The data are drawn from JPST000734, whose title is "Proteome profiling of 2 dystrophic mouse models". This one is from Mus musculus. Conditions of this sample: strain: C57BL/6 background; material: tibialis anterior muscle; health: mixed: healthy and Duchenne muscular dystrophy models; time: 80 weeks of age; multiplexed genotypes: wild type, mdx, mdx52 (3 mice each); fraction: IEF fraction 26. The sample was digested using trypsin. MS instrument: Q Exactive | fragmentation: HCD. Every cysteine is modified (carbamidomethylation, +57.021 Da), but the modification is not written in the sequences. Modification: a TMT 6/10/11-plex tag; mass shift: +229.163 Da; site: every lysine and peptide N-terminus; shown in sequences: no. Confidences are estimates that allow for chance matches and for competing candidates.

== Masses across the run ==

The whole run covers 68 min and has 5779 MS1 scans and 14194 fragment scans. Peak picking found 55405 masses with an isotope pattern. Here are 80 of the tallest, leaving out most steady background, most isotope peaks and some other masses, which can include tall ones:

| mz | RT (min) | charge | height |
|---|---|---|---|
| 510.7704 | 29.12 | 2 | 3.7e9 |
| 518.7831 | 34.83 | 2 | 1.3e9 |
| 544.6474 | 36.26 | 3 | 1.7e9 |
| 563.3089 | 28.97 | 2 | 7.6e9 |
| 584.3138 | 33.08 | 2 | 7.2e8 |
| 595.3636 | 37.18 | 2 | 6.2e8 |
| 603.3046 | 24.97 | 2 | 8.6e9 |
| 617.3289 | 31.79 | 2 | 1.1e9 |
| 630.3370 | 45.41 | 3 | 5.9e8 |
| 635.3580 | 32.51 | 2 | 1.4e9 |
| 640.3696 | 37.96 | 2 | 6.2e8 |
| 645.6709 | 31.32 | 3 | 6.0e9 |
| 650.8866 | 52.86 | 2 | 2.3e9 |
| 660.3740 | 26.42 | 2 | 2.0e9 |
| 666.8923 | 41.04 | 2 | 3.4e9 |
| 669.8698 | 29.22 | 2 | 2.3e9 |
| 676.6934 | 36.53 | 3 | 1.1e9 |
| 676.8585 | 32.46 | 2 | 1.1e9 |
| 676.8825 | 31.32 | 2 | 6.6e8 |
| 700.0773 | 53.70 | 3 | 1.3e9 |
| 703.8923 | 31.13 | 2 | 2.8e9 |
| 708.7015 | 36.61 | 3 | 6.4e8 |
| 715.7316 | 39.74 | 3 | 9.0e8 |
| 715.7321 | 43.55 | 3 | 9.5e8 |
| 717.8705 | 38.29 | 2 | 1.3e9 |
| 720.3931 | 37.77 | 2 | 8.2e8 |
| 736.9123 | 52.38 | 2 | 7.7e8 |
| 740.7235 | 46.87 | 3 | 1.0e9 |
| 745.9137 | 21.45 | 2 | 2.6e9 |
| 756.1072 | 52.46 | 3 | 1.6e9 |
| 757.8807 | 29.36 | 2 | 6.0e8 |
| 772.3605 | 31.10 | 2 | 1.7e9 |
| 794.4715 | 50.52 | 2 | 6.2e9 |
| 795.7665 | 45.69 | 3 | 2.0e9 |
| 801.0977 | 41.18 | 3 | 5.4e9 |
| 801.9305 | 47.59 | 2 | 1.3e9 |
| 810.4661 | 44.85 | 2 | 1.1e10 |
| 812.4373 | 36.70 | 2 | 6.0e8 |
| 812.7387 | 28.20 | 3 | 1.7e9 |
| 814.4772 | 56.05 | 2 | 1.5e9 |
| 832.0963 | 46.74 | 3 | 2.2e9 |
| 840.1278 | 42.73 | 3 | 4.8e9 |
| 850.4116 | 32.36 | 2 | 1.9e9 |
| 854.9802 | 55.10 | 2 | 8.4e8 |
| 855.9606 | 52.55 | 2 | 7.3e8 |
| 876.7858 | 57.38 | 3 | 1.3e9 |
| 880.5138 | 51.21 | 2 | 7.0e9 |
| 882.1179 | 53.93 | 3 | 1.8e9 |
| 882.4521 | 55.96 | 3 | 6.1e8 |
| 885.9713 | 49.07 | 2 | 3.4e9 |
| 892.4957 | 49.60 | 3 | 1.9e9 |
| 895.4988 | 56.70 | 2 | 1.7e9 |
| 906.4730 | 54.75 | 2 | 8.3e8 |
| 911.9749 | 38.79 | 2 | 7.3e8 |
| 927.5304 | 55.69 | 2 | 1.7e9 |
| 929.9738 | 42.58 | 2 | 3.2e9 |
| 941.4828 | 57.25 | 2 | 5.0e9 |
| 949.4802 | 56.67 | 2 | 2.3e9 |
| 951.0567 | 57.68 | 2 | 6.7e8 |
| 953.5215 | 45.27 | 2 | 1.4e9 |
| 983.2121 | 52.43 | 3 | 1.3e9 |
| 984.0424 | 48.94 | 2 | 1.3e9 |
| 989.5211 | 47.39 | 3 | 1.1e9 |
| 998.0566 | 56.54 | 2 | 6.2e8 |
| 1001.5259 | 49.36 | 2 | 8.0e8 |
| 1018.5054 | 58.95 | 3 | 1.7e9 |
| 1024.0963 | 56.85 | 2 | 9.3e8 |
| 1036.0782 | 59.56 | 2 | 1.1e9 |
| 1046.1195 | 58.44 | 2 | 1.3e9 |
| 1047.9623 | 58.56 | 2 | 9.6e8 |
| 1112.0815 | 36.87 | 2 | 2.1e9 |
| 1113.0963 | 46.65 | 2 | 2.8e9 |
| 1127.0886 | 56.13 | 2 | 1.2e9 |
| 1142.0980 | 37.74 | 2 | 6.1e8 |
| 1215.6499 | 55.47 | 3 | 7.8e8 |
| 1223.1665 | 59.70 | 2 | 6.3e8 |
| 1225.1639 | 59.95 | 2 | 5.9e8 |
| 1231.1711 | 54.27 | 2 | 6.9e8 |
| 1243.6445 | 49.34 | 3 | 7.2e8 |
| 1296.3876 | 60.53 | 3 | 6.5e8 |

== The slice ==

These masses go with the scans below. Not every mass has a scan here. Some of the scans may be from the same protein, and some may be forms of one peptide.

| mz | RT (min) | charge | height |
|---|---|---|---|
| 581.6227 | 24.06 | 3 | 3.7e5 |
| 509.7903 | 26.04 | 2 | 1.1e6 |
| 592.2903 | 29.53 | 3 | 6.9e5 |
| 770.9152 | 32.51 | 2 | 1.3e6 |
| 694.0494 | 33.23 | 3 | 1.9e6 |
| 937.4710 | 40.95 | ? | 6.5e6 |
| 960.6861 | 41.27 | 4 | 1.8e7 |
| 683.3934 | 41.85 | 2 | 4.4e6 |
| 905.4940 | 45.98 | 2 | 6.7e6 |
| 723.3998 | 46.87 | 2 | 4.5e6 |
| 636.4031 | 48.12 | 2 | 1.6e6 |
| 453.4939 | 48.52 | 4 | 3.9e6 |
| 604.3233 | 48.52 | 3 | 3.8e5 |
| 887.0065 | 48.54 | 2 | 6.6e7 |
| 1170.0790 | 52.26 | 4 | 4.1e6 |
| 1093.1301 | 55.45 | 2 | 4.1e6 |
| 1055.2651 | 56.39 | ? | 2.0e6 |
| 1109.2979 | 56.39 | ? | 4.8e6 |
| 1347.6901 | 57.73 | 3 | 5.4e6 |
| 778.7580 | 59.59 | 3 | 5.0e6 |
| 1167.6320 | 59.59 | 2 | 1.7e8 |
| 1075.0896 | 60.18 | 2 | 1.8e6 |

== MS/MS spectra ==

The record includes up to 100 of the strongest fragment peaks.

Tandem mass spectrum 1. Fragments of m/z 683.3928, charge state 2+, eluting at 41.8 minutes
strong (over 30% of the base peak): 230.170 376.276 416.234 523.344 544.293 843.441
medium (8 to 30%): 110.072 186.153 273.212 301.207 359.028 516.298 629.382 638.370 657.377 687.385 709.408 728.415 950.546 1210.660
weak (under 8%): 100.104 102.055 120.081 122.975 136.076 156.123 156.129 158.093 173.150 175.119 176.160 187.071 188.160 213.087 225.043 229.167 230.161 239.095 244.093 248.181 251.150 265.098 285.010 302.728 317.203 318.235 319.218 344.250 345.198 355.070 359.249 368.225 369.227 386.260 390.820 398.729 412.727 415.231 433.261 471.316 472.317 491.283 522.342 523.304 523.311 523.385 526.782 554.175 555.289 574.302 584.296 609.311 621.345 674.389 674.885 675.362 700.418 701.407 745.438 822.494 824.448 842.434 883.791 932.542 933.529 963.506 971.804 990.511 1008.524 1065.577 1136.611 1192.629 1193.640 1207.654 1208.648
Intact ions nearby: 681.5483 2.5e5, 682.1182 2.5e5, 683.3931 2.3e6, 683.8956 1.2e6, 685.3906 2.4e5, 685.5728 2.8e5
Putative peptide: ADQIADFK, almost certain, 99%
Protein: Isoform MLC3 of Myosin light chain 1/3, skeletal muscle isoform (Myl1, P05977-2) (or a close relative)
Fragment ions: 230.170 -> cleaved tag, 416.234 -> b(2), 523.344 -> y(2), 843.441 -> b(6), 544.293 -> b(3), 376.276 -> y(1), 657.377 -> b(4), 301.207 -> b(1), 709.408 -> y(4), 273.212 -> a(1), 728.415 -> b(5), 638.370 -> y(3), 629.382 -> a(4), 516.298 -> a(3), 950.546 -> y(6), 933.529 -> y(6)-NH3, 822.494 -> y(5), 120.081 -> Imm-F, 990.511 -> b(7), 1065.577 -> y(7), 674.885 -> p-NH3++, 244.093 -> int. DQ, 932.542 -> y(6)-H2O, 700.418 -> a(5), 621.345 -> y(3)-NH3, 674.389 -> p-H2O++, 359.249 -> y(1)-NH3, 187.071 -> int. AD

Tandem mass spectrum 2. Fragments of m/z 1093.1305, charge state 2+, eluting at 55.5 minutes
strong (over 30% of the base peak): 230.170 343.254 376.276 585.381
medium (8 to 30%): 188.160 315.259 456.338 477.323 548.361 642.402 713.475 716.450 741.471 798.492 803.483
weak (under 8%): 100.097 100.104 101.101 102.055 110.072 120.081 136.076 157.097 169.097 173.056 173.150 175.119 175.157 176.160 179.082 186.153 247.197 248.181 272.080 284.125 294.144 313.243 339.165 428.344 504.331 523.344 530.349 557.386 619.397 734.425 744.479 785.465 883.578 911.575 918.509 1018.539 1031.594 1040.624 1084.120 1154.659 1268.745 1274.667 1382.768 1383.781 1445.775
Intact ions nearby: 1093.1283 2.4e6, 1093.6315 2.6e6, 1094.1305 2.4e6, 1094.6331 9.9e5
Putative peptide: LLEGVGLENLDSPAATK, almost certain, 99%
Protein: DnaJ heat shock protein family (Hsp40) member C13 (Dnajc13, D4AFX7)
Fragment ions: 230.170 -> cleaved tag, 343.254 -> b(1), 585.381 -> b(3), 376.276 -> y(1), 642.402 -> b(4), 803.483 -> y(6), 456.338 -> b(2), 716.450 -> y(5), 315.259 -> a(1), 477.323 -> y(2), 798.492 -> b(6), 548.361 -> y(3), 741.471 -> b(5), 713.475 -> a(5), 557.386 -> a(3), 1040.624 -> b(8), 911.575 -> b(7), 1154.659 -> b(9), 918.509 -> y(7), 428.344 -> a(2), 883.578 -> a(7), 1382.768 -> b(11), 169.097 -> int. PA, 1274.667 -> y(10), 157.097 -> int. GV, 619.397 -> y(4), 102.055 -> Imm-E, 1031.594 -> y(8), 785.465 -> y(6)-H2O, 530.349 -> y(3)-H2O, 1084.120 -> p-H2O++

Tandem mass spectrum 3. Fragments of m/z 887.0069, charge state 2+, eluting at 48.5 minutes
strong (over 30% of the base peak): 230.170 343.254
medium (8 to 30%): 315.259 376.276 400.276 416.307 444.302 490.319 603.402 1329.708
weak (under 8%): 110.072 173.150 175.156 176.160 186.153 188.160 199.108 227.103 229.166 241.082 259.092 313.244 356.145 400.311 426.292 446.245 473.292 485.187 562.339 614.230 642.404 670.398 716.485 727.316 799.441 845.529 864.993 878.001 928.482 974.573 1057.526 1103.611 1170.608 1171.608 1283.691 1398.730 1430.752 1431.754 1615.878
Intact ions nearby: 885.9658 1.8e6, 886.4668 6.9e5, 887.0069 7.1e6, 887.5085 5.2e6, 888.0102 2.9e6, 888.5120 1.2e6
Putative peptide: LTPEEEEILNK, almost certain, 99%
Protein: Small ribosomal subunit protein eS8 (Rps8, P62242)
Fragment ions: 230.170 -> cleaved tag, 343.254 -> b(1), 444.302 -> b(2), 315.259 -> a(1), 490.319 -> y(2), 603.402 -> y(3), 376.276 -> y(1), 1329.708 -> y(9), 416.307 -> a(2), 1057.526 -> b(7), 716.485 -> y(4), 670.398 -> b(4), 799.441 -> b(5), 473.292 -> y(2)-NH3, 845.529 -> y(5), 614.230 -> int. PEEEE, 356.145 -> int. PEE, 928.482 -> b(6), 227.103 -> int. PE, 426.292 -> b(2)-H2O, 878.001 -> p-H2O++, 241.082 -> int. EE-H2O, 485.187 -> int. PEEE, 1171.608 -> b(8) 13C, 199.108 -> int. TP, 259.092 -> int. EE, 974.573 -> y(6), 1170.608 -> b(8), 1431.754 -> y(10) 13C, 727.316 -> int. PEEEEI, 642.404 -> a(4), 1103.611 -> y(7), 1283.691 -> b(9), 1430.752 -> y(10)

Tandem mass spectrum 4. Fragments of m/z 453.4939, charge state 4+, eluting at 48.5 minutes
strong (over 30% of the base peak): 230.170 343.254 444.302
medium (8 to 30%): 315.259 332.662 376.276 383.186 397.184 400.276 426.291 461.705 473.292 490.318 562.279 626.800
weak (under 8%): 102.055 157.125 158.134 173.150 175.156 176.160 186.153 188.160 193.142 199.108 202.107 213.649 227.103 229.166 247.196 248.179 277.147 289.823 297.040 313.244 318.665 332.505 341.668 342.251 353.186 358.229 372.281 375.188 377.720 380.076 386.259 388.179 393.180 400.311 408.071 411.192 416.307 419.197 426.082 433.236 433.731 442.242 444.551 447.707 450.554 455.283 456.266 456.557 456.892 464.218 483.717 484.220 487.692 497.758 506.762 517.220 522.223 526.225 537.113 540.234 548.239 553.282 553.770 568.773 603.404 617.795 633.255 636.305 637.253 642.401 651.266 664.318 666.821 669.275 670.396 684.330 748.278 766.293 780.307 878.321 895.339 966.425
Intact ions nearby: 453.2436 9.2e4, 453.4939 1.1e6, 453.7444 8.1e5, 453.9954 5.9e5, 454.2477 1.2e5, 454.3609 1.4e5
Relative to scan 3, the neutral mass is about 37.95 Da heavier. The peaks in common include that scan's b(1), b(2), b(4), y(1), y(2) and y(3). Moved by the same mass: that scan's b(6) to 966.425.
Putative peptide: LTPEEEEILNK plus a calcium ion in place of two protons (+37.947 Da), site not determined, highly likely, 90%
Protein: Small ribosomal subunit protein eS8 (Rps8, P62242)
Fragment ions: 230.170 -> cleaved tag, 444.302 -> b(2), 343.254 -> b(1), 315.259 -> a(1), 376.276 -> y(1), 473.292 -> y(2)-NH3, 490.318 -> y(2), 562.279 -> y(7)-H2O++, 426.291 -> b(2)-H2O, 626.800 -> y(8)-H2O++, 416.307 -> a(2), 497.758 -> y(6)-H2O++, 102.055 -> Imm-E, 199.108 -> int. TP, 227.103 -> int. PE, 603.404 -> y(3), 684.330 -> y(9)++, 506.762 -> y(6)++, 670.396 -> b(4), 642.401 -> a(4), 297.040 -> int. EE[Cation:Ca], 408.071 -> int. EEE[Cation:Ca]-H2O, 426.082 -> int. EEE[Cation:Ca], 966.425 -> b(6)

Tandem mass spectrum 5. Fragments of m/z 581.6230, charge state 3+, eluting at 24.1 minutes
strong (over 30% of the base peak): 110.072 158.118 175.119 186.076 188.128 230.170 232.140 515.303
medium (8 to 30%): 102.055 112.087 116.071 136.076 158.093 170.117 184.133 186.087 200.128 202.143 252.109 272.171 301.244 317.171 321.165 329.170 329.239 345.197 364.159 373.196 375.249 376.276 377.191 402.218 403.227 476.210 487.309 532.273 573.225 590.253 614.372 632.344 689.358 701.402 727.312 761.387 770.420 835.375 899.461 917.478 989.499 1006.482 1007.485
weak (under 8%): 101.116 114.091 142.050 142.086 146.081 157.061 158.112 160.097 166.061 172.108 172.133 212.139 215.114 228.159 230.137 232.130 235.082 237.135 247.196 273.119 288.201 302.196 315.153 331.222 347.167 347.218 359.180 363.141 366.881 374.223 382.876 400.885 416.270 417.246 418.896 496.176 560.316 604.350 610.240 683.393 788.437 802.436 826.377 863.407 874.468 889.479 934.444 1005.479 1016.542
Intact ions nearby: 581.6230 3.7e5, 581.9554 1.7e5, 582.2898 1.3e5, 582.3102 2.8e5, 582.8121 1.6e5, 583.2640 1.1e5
Putative peptide: N[Deamidated]GLVSSEVHNEDGR, almost certain, 99%
Protein: Transmembrane protein 106B (Tmem106b, Q80X71)
Fragment ions: 175.119 -> y(1), 232.140 -> y(2), 110.072 -> Imm-H, 230.170 -> cleaved tag, 515.303 -> b(3), 590.253 -> y(5), 102.055 -> Imm-E, 917.478 -> b(7), 158.093 -> y(1)-NH3, 614.372 -> b(4), 487.309 -> a(3), 727.312 -> y(6), 364.159 -> y(6)++, 402.218 -> b(2), 112.087 -> Imm-R-NH3, 573.225 -> y(5)-NH3, 701.402 -> b(5), 345.197 -> b(1), 770.420 -> b(6)-H2O, 252.109 -> int. HN, 899.461 -> b(7)-H2O, 476.210 -> y(4), 215.114 -> y(2)-NH3, 788.437 -> b(6), 237.135 -> int. VH, 889.479 -> a(7), 496.176 -> int. HNED, 1016.542 -> b(8), 683.393 -> b(5)-H2O, 826.377 -> y(7), 374.223 -> a(2), 347.167 -> y(3)

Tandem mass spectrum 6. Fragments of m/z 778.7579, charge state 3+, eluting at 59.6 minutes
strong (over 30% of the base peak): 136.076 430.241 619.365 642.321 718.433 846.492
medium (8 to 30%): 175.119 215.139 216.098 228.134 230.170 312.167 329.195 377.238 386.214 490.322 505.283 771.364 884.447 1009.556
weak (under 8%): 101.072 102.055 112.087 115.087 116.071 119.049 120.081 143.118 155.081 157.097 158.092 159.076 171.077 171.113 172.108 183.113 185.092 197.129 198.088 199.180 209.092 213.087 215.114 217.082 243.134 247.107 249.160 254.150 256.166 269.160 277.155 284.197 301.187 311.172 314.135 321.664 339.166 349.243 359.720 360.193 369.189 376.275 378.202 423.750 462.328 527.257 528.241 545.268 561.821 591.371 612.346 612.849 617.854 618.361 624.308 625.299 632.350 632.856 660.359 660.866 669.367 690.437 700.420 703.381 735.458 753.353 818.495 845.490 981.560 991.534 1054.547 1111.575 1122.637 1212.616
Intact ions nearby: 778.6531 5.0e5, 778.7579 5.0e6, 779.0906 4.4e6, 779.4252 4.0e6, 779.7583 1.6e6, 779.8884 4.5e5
Putative peptide: FLEVQYLTGGLIEPDTPGR, almost certain, 99%
Protein: Plectin (Plec, Q9QXS1)
Fragment ions: 136.076 -> Imm-Y, 846.492 -> b(5), 619.365 -> b(3), 430.241 -> y(4), 642.321 -> y(6), 718.433 -> b(4), 1009.556 -> b(6), 329.195 -> y(3), 175.119 -> y(1), 884.447 -> y(8), 216.098 -> int. TGG, 230.170 -> cleaved tag, 490.322 -> b(2), 228.134 -> int. VQ, 312.167 -> y(3)-NH3, 771.364 -> y(7), 215.139 -> int. LT, 377.238 -> b(1), 101.072 -> Imm-Q, 249.160 -> int. YL-CO, 159.076 -> int. TG, 360.193 -> int. YLT-H2O, 818.495 -> a(5), 243.134 -> int. LE, 753.353 -> y(7)-H2O, 378.202 -> int. YLT, 591.371 -> a(3), 158.092 -> y(1)-NH3, 213.087 -> int. PD, 197.129 -> int. LT-H2O, 545.268 -> y(5), 102.055 -> Imm-E, 528.241 -> y(5)-NH3, 143.118 -> int. GL-CO, 314.135 -> int. PDT, 217.082 -> int. DT, 155.081 -> int. PG, 1054.547 -> y(10), 349.243 -> a(1), 1111.575 -> y(11), 624.308 -> y(6)-H2O, 981.560 -> a(6), 120.081 -> Imm-F, 1212.616 -> y(12), 171.113 -> int. GL, 700.420 -> b(4)-H2O, 321.664 -> y(6)++, 1122.637 -> b(7), 112.087 -> Imm-R-NH3, 277.155 -> int. YL, 185.092 -> int. PD-CO, 690.437 -> a(4), 198.088 -> int. TGG-H2O, 284.197 -> int. GLI, 625.299 -> y(6)-NH3, 215.114 -> y(2)-NH3, 527.257 -> y(5)-H2O, 462.328 -> a(2)

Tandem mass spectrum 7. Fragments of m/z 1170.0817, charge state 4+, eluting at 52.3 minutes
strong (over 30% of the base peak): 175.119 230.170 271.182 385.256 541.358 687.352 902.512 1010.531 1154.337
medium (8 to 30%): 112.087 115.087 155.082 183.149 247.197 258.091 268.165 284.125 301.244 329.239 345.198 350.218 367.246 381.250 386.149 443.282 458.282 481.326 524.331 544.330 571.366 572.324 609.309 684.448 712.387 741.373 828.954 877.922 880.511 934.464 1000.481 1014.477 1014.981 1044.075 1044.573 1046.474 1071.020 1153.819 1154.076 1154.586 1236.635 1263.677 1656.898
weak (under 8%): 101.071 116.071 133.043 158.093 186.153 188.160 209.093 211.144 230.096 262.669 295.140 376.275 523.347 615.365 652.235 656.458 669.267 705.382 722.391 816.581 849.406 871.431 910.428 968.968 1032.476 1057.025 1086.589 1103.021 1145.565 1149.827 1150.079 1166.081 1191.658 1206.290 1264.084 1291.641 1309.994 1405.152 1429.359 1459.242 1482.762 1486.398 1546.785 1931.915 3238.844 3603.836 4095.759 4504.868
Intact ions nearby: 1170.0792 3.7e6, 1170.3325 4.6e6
Putative peptide: VNEDTM[Oxidation]EPLRDSEGLCIPCQPGEPGLLVGQINQQDPLRR at M+1, highly likely, 85%
Protein: Long-chain fatty acid transport protein 1 (Slc27a1, Q60714)
Fragment ions: 541.358 -> y(4), 271.182 -> y(4)++, 175.119 -> y(1), 230.170 -> cleaved tag, 687.352 -> b(4), 902.512 -> y(16)++, 524.331 -> y(4)-NH3, 386.149 -> int. PCQ, 1000.481 -> b(7)-CH4SO, 301.244 -> a(1), 268.165 -> int. PGL, 329.239 -> b(1), 367.246 -> int. PLR, 1044.573 -> y(19)++ 13C, 1046.474 -> b(16)++, 1236.635 -> y(22)++, 443.282 -> b(2), 381.250 -> int. PGLL, 572.324 -> b(3), 112.087 -> Imm-R-NH3, 284.125 -> int. PGE, 1044.075 -> y(19)++, 544.330 -> a(3), 712.387 -> y(12)++, 669.267 -> int. PCQPGE, 1103.021 -> b(17)++, 523.347 -> y(4)-H2O, 101.071 -> Imm-Q, 871.431 -> b(6)-CH4SO, 262.669 -> y(4)-NH3++, 158.093 -> y(1)-NH3, 133.043 -> Imm-C(cam), 1931.915 -> b(15)

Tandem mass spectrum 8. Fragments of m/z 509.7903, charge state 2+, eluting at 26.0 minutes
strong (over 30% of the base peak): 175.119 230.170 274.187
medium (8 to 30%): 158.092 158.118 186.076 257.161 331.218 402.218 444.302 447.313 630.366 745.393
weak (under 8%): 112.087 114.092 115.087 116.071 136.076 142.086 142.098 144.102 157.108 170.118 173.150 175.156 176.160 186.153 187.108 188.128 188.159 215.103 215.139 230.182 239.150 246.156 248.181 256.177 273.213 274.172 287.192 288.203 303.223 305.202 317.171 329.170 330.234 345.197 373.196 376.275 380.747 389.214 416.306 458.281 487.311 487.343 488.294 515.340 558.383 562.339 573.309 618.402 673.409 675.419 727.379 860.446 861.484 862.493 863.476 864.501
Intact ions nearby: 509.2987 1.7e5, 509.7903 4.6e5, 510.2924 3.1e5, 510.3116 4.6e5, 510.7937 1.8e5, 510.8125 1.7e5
Putative peptide: TLADDVR, highly likely, 95%
Protein: Protein diaphanous homolog 2 (Diaph2, K4PWM5)
Fragment ions: 274.187 -> y(2), 175.119 -> y(1), 230.170 -> cleaved tag, 745.393 -> b(5), 630.366 -> b(4), 158.092 -> y(1)-NH3, 331.218 -> b(1), 444.302 -> b(2), 257.161 -> y(2)-NH3, 515.340 -> b(3), 112.087 -> Imm-R-NH3, 303.223 -> a(1), 389.214 -> y(3), 157.108 -> y(1)-H2O, 187.108 -> int. DV-CO, 256.177 -> y(2)-H2O, 416.306 -> a(2), 215.103 -> int. DV, 727.379 -> b(5)-H2O, 487.343 -> a(3)

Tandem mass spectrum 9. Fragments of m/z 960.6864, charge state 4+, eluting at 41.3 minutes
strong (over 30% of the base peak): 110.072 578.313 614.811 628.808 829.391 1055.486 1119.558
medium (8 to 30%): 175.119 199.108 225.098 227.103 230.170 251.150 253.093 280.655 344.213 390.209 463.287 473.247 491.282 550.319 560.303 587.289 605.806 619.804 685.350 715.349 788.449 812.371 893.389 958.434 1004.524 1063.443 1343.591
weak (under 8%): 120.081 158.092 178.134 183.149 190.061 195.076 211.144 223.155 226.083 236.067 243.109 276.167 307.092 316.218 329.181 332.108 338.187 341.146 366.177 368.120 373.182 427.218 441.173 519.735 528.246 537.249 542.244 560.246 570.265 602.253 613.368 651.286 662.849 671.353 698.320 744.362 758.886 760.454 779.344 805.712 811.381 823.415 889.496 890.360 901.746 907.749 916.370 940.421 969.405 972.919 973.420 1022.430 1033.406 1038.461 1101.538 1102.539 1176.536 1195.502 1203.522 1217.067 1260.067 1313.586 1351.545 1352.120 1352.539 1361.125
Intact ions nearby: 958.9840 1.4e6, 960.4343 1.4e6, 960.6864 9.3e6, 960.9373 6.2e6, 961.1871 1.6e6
Putative peptide: NFSPLTDDHLFQADRENSDSSNPENQNM[Oxidation]NTR at M+1, highly likely, 90%
Protein: Protein phosphatase 1 regulatory subunit 3A (Ppp1r3a, Q99MR9)
Fragment ions: 110.072 -> Imm-H, 578.313 -> b(3), 1119.558 -> b(8), 628.808 -> b(9)++, 829.391 -> y(7)-CH4SO, 1055.486 -> y(9)-CH4SO, 491.282 -> b(2), 344.213 -> b(1), 1004.524 -> b(7), 788.449 -> b(5), 230.170 -> cleaved tag, 587.289 -> y(5)-CH4SO, 175.119 -> y(1), 463.287 -> a(2), 253.093 -> int. DH, 199.108 -> int. PE-CO, 685.350 -> b(10)++, 227.103 -> int. PE, 225.098 -> int. DH-CO, 560.303 -> b(3)-H2O, 893.389 -> y(7), 715.349 -> y(6)-CH4SO, 619.804 -> b(9)-H2O++, 390.209 -> y(3), 1343.591 -> y(12)-CH4SO, 251.150 -> int. HL, 958.434 -> y(8)-CH4SO, 550.319 -> a(3), 473.247 -> y(4)-CH4SO, 528.246 -> y(9)-CH4SO++, 889.496 -> b(6), 120.081 -> Imm-F, 560.246 -> y(9)++, 651.286 -> y(5), 366.177 -> int. DHL, 223.155 -> int. HL-CO, 276.167 -> y(2), 760.454 -> a(5), 542.244 -> int. PLTDD, 316.218 -> a(1), 341.146 -> int. NPE, 811.381 -> b(19)+++, 758.886 -> b(11)++, 332.108 -> int. TDD, 1022.430 -> y(8), 779.344 -> y(6), 537.249 -> y(4), 183.149 -> int. PL-CO, 373.182 -> y(3)-NH3, 427.218 -> int. PLTD, 1102.539 -> b(8)-H2O 13C, 243.109 -> int. NQ, 158.092 -> y(1)-NH3, 211.144 -> int. PL, 368.120 -> int. DDH, 1101.538 -> b(8)-H2O, 1352.120 -> b(22)-NH3++

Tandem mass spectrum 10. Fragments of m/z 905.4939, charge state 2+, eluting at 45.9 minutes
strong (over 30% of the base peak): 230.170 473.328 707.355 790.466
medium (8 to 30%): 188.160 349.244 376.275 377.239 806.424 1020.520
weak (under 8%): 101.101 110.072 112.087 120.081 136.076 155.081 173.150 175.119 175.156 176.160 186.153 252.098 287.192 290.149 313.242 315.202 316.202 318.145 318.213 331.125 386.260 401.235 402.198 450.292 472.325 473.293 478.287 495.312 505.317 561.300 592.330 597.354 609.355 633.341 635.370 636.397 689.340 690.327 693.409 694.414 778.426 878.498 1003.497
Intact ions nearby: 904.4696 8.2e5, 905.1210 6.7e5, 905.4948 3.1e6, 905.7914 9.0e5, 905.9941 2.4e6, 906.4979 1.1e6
Putative peptide: FTNDVVDPGYPK, almost certain, 99%
Protein: Proteoglycan 4 (Prg4, Q9JM99)
Fragment ions: 473.328 -> y(2), 230.170 -> cleaved tag, 707.355 -> b(4), 790.466 -> y(5), 1020.520 -> b(7), 376.275 -> y(1), 377.239 -> b(1), 806.424 -> b(5), 349.244 -> a(1), 136.076 -> Imm-Y, 478.287 -> b(2), 120.081 -> Imm-F, 636.397 -> y(3), 592.330 -> b(3), 450.292 -> a(2), 331.125 -> int. TND, 155.081 -> int. PG, 693.409 -> y(4), 1003.497 -> b(7)-NH3, 778.426 -> a(5), 690.327 -> b(4)-NH3, 318.145 -> int. PGY, 689.340 -> b(4)-H2O

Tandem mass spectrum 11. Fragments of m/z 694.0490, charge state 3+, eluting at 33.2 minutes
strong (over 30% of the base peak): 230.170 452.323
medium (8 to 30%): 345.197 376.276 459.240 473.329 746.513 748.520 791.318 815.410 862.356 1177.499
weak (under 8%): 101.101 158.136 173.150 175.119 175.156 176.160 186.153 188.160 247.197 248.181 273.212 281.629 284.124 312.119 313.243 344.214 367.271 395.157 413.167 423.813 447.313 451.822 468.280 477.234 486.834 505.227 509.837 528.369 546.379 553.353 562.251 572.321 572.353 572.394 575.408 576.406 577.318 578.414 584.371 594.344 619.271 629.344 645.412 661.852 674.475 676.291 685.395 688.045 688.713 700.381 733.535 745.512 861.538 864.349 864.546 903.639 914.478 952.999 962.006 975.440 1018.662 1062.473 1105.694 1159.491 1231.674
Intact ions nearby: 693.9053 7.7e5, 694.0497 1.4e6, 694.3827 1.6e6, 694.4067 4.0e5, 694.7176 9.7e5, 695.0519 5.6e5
Putative peptide: DCGGGDALSN[Deamidated]GIKK, almost certain, 99%
Protein: Oxysterol-binding protein-related protein 1 (Osbpl1a, Q91XL9)
Fragment ions: 452.323 -> y(4)++, 230.170 -> cleaved tag, 376.276 -> y(1), 791.318 -> b(6), 1177.499 -> b(10), 345.197 -> b(1), 862.356 -> b(7), 367.271 -> y(2)++, 509.837 -> y(5)++, 903.639 -> y(4), 645.412 -> y(8)++, 975.440 -> b(8), 505.227 -> b(2), 477.234 -> a(2), 562.251 -> b(3), 1062.473 -> b(9), 553.353 -> y(6)++, 619.271 -> b(4), 676.291 -> b(5), 1105.694 -> y(6), 528.369 -> int. GIK, 1018.662 -> y(5), 733.535 -> y(2), 688.045 -> p-H2O+++, 423.813 -> y(3)++, 1159.491 -> b(10)-H2O

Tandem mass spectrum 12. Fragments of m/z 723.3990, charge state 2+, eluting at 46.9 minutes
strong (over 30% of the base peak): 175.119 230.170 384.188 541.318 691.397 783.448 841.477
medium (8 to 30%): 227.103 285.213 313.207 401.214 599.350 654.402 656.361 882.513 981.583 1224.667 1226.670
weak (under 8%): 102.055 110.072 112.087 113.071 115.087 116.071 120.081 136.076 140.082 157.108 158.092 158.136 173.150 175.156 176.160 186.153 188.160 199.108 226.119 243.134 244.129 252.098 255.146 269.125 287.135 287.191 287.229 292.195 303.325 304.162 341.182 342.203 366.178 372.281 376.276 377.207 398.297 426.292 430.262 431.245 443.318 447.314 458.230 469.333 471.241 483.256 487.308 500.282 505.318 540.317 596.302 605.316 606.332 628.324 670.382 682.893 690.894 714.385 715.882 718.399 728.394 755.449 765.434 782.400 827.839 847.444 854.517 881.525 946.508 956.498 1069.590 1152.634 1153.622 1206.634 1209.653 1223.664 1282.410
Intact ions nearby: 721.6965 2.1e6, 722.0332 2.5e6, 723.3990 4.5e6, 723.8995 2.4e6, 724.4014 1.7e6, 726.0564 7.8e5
Putative peptide: M[Oxidation]LDLEVVPER, almost certain, 99%
Protein: Phagosome assembly factor 1 (Phaf1, Q922R1)
Fragment ions: 691.397 -> p-CH4SO++, 175.119 -> y(1), 541.318 -> b(3)-CH4SO, 230.170 -> cleaved tag, 841.477 -> y(7), 384.188 -> y(3)-NH3, 783.448 -> b(5)-CH4SO, 882.513 -> b(6)-CH4SO, 599.350 -> y(5), 401.214 -> y(3), 981.583 -> b(7)-CH4SO, 654.402 -> b(4)-CH4SO, 956.498 -> y(8), 1069.590 -> y(9), 158.092 -> y(1)-NH3, 500.282 -> y(4), 847.444 -> b(5), 426.292 -> b(2)-CH4SO, 377.207 -> b(1), 728.394 -> y(6), 112.087 -> Imm-R-NH3, 605.316 -> b(3), 483.256 -> y(4)-NH3, 157.108 -> y(1)-H2O, 304.162 -> y(2), 342.203 -> int. LDL, 102.055 -> Imm-E, 946.508 -> b(6), 718.399 -> b(4), 287.135 -> y(2)-NH3, 714.385 -> p-H2O++, 471.241 -> int. LDLE

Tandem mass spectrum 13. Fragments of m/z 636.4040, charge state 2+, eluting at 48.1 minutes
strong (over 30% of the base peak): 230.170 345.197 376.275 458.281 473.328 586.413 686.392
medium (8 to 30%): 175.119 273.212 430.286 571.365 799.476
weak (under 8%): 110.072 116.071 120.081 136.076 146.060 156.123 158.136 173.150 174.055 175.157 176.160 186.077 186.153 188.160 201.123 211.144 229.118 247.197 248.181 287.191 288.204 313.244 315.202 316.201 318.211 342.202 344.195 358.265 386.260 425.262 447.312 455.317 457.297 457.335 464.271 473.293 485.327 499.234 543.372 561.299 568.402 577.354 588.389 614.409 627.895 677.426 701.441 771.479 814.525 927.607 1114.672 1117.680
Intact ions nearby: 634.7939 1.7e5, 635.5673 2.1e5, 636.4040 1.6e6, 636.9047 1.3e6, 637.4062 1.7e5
Putative peptide: DIIDIPK, almost certain, 99%
Protein: Alpha-mannosidase 2 (Man2a1, P27046) (or a close relative)
Fragment ions: 473.328 -> y(2), 686.392 -> b(4), 345.197 -> b(1), 230.170 -> cleaved tag, 376.275 -> y(1), 458.281 -> b(2), 586.413 -> y(3), 430.286 -> a(2), 799.476 -> b(5), 571.365 -> b(3), 701.441 -> y(4), 814.525 -> y(5), 568.402 -> y(3)-H2O, 342.202 -> int. IID, 229.118 -> int. ID, 927.607 -> y(6), 543.372 -> a(3), 358.265 -> y(1)-H2O, 201.123 -> int. ID-CO, 771.479 -> a(5), 455.317 -> y(2)-H2O, 211.144 -> int. IP, 627.895 -> p-NH3++

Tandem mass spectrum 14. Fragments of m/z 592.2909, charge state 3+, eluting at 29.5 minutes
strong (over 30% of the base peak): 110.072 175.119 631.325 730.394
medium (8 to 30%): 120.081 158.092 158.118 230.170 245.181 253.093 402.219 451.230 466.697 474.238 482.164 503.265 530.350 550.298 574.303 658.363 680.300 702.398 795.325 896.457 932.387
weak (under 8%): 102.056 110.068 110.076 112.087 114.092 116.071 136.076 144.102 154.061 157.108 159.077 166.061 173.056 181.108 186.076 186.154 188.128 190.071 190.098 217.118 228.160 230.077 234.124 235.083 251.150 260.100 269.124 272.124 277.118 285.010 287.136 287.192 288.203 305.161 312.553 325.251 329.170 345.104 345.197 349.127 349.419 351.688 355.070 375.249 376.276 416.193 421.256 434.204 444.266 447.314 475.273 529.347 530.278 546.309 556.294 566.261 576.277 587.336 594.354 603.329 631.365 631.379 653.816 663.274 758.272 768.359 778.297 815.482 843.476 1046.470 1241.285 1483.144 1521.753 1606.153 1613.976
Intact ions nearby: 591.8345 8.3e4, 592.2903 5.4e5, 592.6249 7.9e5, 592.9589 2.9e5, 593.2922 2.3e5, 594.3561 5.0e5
Putative peptide: GDTAGVIHDNDFER, almost certain, 99%
Protein: Protein phosphatase 1 regulatory subunit 3A (Ppp1r3a, Q99MR9)
Fragment ions: 110.072 -> Imm-H, 631.325 -> b(5), 175.119 -> y(1), 730.394 -> b(6), 451.230 -> y(3), 702.398 -> a(6), 795.325 -> y(6), 402.219 -> b(2), 574.303 -> b(4), 680.300 -> y(5), 503.265 -> b(3), 230.170 -> cleaved tag, 466.697 -> y(7)++, 120.081 -> Imm-F, 932.387 -> y(7), 253.093 -> int. HD, 482.164 -> int. HDND, 158.092 -> y(1)-NH3, 843.476 -> b(7), 546.309 -> a(4), 663.274 -> y(5)-NH3, 251.150 -> int. IH, 287.192 -> b(1), 112.087 -> Imm-R-NH3, 345.104 -> int. DND, 475.273 -> a(3), 778.297 -> y(6)-NH3, 102.056 -> Imm-E, 815.482 -> a(7), 277.118 -> int. FE, 434.204 -> y(3)-NH3, 566.261 -> y(4), 603.329 -> a(5), 157.108 -> y(1)-H2O, 230.077 -> int. DN, 287.136 -> y(2)-NH3, 653.816 -> b(11)-H2O++, 556.294 -> b(4)-H2O

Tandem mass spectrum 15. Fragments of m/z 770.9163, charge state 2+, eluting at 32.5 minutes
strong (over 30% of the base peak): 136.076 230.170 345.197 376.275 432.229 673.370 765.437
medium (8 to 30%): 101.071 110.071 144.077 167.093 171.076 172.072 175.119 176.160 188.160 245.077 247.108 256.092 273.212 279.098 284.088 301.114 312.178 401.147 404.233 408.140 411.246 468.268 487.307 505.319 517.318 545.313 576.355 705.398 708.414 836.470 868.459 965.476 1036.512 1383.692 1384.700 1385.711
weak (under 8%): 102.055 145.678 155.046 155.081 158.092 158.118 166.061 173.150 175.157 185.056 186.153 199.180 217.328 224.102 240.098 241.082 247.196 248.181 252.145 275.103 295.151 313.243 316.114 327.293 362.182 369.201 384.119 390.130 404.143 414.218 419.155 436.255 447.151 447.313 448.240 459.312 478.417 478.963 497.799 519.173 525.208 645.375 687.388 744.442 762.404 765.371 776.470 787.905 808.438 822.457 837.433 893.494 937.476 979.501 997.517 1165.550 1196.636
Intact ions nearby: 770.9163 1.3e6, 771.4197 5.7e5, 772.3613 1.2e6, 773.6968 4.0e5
Putative peptide: DSLQYEAEK, almost certain, 99%
Protein: Tumor necrosis factor receptor superfamily member 27 (Eda2r, Q8BX35)
Fragment ions: 230.170 -> cleaved tag, 376.275 -> y(1), 136.076 -> Imm-Y, 673.370 -> b(4), 345.197 -> b(1), 432.229 -> b(2), 576.355 -> y(3), 545.313 -> b(3), 965.476 -> b(6), 505.319 -> y(2), 705.398 -> y(4), 517.318 -> a(3), 868.459 -> y(5), 1036.512 -> b(7), 404.233 -> a(2), 101.071 -> Imm-Q, 487.307 -> y(2)-H2O, 687.388 -> y(4)-H2O, 937.476 -> a(6), 414.218 -> b(2)-H2O, 762.404 -> p-NH3++, 645.375 -> a(4), 979.501 -> y(6)-NH3, 1196.636 -> y(8), 1165.550 -> b(8), 102.055 -> Imm-E

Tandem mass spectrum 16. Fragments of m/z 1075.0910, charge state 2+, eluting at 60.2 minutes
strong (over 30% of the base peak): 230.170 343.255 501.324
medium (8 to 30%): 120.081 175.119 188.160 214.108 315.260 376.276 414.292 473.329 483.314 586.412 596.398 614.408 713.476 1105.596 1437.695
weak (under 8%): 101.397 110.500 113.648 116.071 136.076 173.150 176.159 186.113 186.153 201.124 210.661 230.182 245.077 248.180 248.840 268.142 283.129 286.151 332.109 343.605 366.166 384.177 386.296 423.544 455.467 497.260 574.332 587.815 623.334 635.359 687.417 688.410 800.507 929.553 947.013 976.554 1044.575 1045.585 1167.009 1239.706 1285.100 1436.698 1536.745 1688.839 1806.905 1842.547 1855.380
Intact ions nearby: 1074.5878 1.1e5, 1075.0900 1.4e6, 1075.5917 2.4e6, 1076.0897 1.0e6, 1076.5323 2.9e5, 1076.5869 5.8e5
Putative peptide: IASLVSEDEAAFLASLQR, almost certain, 99%
Protein: Alanine--tRNA ligase, mitochondrial (Aars2, Q14CH7)
Fragment ions: 230.170 -> cleaved tag, 343.255 -> b(1), 501.324 -> b(3), 315.260 -> a(1), 414.292 -> b(2), 614.408 -> b(4), 713.476 -> b(5), 175.119 -> y(1), 120.081 -> Imm-F, 1105.596 -> y(10), 586.412 -> a(4), 473.329 -> a(3), 596.398 -> b(4)-H2O, 483.314 -> b(3)-H2O, 386.296 -> a(2), 976.554 -> y(9), 574.332 -> y(5), 245.077 -> int. ED, 286.151 -> y(2)-NH3, 929.553 -> b(7), 1436.698 -> y(13), 1045.585 -> b(8) 13C, 1044.575 -> b(8), 201.124 -> int. SL, 800.507 -> b(6), 332.109 -> int. SED, 687.417 -> y(6)

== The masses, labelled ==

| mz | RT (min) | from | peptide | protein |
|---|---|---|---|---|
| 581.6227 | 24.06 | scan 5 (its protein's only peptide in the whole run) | N[Deamidated]GLVSSEVHNEDGR | Tmem106b (rests on one peptide) |
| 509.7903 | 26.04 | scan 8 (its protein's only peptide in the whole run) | TLADDVR | Diaph2 (rests on one peptide) |
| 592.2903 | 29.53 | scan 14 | GDTAGVIHDNDFER | Ppp1r3a |
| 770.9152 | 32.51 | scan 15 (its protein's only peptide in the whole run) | DSLQYEAEK | Eda2r (rests on one peptide) |
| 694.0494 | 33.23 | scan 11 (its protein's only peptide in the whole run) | DCGGGDALSN[Deamidated]GIKK | Osbpl1a (rests on one peptide) |
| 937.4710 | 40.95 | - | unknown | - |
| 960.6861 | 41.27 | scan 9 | NFSPLTDDHLFQADRENSDSSNPENQNM[Oxidation]NTR at M+1 | Ppp1r3a |
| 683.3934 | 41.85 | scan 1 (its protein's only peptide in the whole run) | ADQIADFK | Myl1 (or a close relative) (rests on one peptide) |
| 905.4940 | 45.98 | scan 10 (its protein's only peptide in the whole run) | FTNDVVDPGYPK | Prg4 (rests on one peptide) |
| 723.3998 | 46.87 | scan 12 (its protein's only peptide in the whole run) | M[Oxidation]LDLEVVPER | Phaf1 (rests on one peptide) |
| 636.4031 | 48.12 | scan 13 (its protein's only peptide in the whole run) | DIIDIPK | Man2a1 (or a close relative) (rests on one peptide) |
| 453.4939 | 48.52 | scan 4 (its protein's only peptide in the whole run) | LTPEEEEILNK, carrying a calcium ion in place of two protons (+37.947 Da) at an undetermined site | Rps8 (rests on one peptide) |
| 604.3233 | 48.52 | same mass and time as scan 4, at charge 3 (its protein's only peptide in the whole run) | LTPEEEEILNK with a calcium ion in place of two protons (+37.947 Da) (unlocalised) | Rps8 (rests on one peptide) |
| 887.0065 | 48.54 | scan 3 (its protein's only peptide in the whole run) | LTPEEEEILNK | Rps8 (rests on one peptide) |
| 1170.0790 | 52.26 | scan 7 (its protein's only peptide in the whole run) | VNEDTM[Oxidation]EPLRDSEGLCIPCQPGEPGLLVGQINQQDPLRR at M+1 | Slc27a1 (rests on one peptide) |
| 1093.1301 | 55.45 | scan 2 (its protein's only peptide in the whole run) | LLEGVGLENLDSPAATK | Dnajc13 (rests on one peptide) |
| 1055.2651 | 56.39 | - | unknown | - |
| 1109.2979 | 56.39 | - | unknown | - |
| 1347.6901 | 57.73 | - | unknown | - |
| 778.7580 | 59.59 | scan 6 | FLEVQYLTGGLIEPDTPGR | Plec |
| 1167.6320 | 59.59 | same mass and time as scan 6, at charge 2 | FLEVQYLTGGLIEPDTPGR | Plec |
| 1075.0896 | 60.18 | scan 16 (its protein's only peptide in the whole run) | IASLVSEDEAAFLASLQR | Aars2 (rests on one peptide) |

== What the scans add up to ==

- Scans 9 and 14: 2 peptides of Protein phosphatase 1 regulatory subunit 3A (Ppp1r3a, Q99MR9). These scans cover residues 597-627 and 767-780 of its 1089 residues.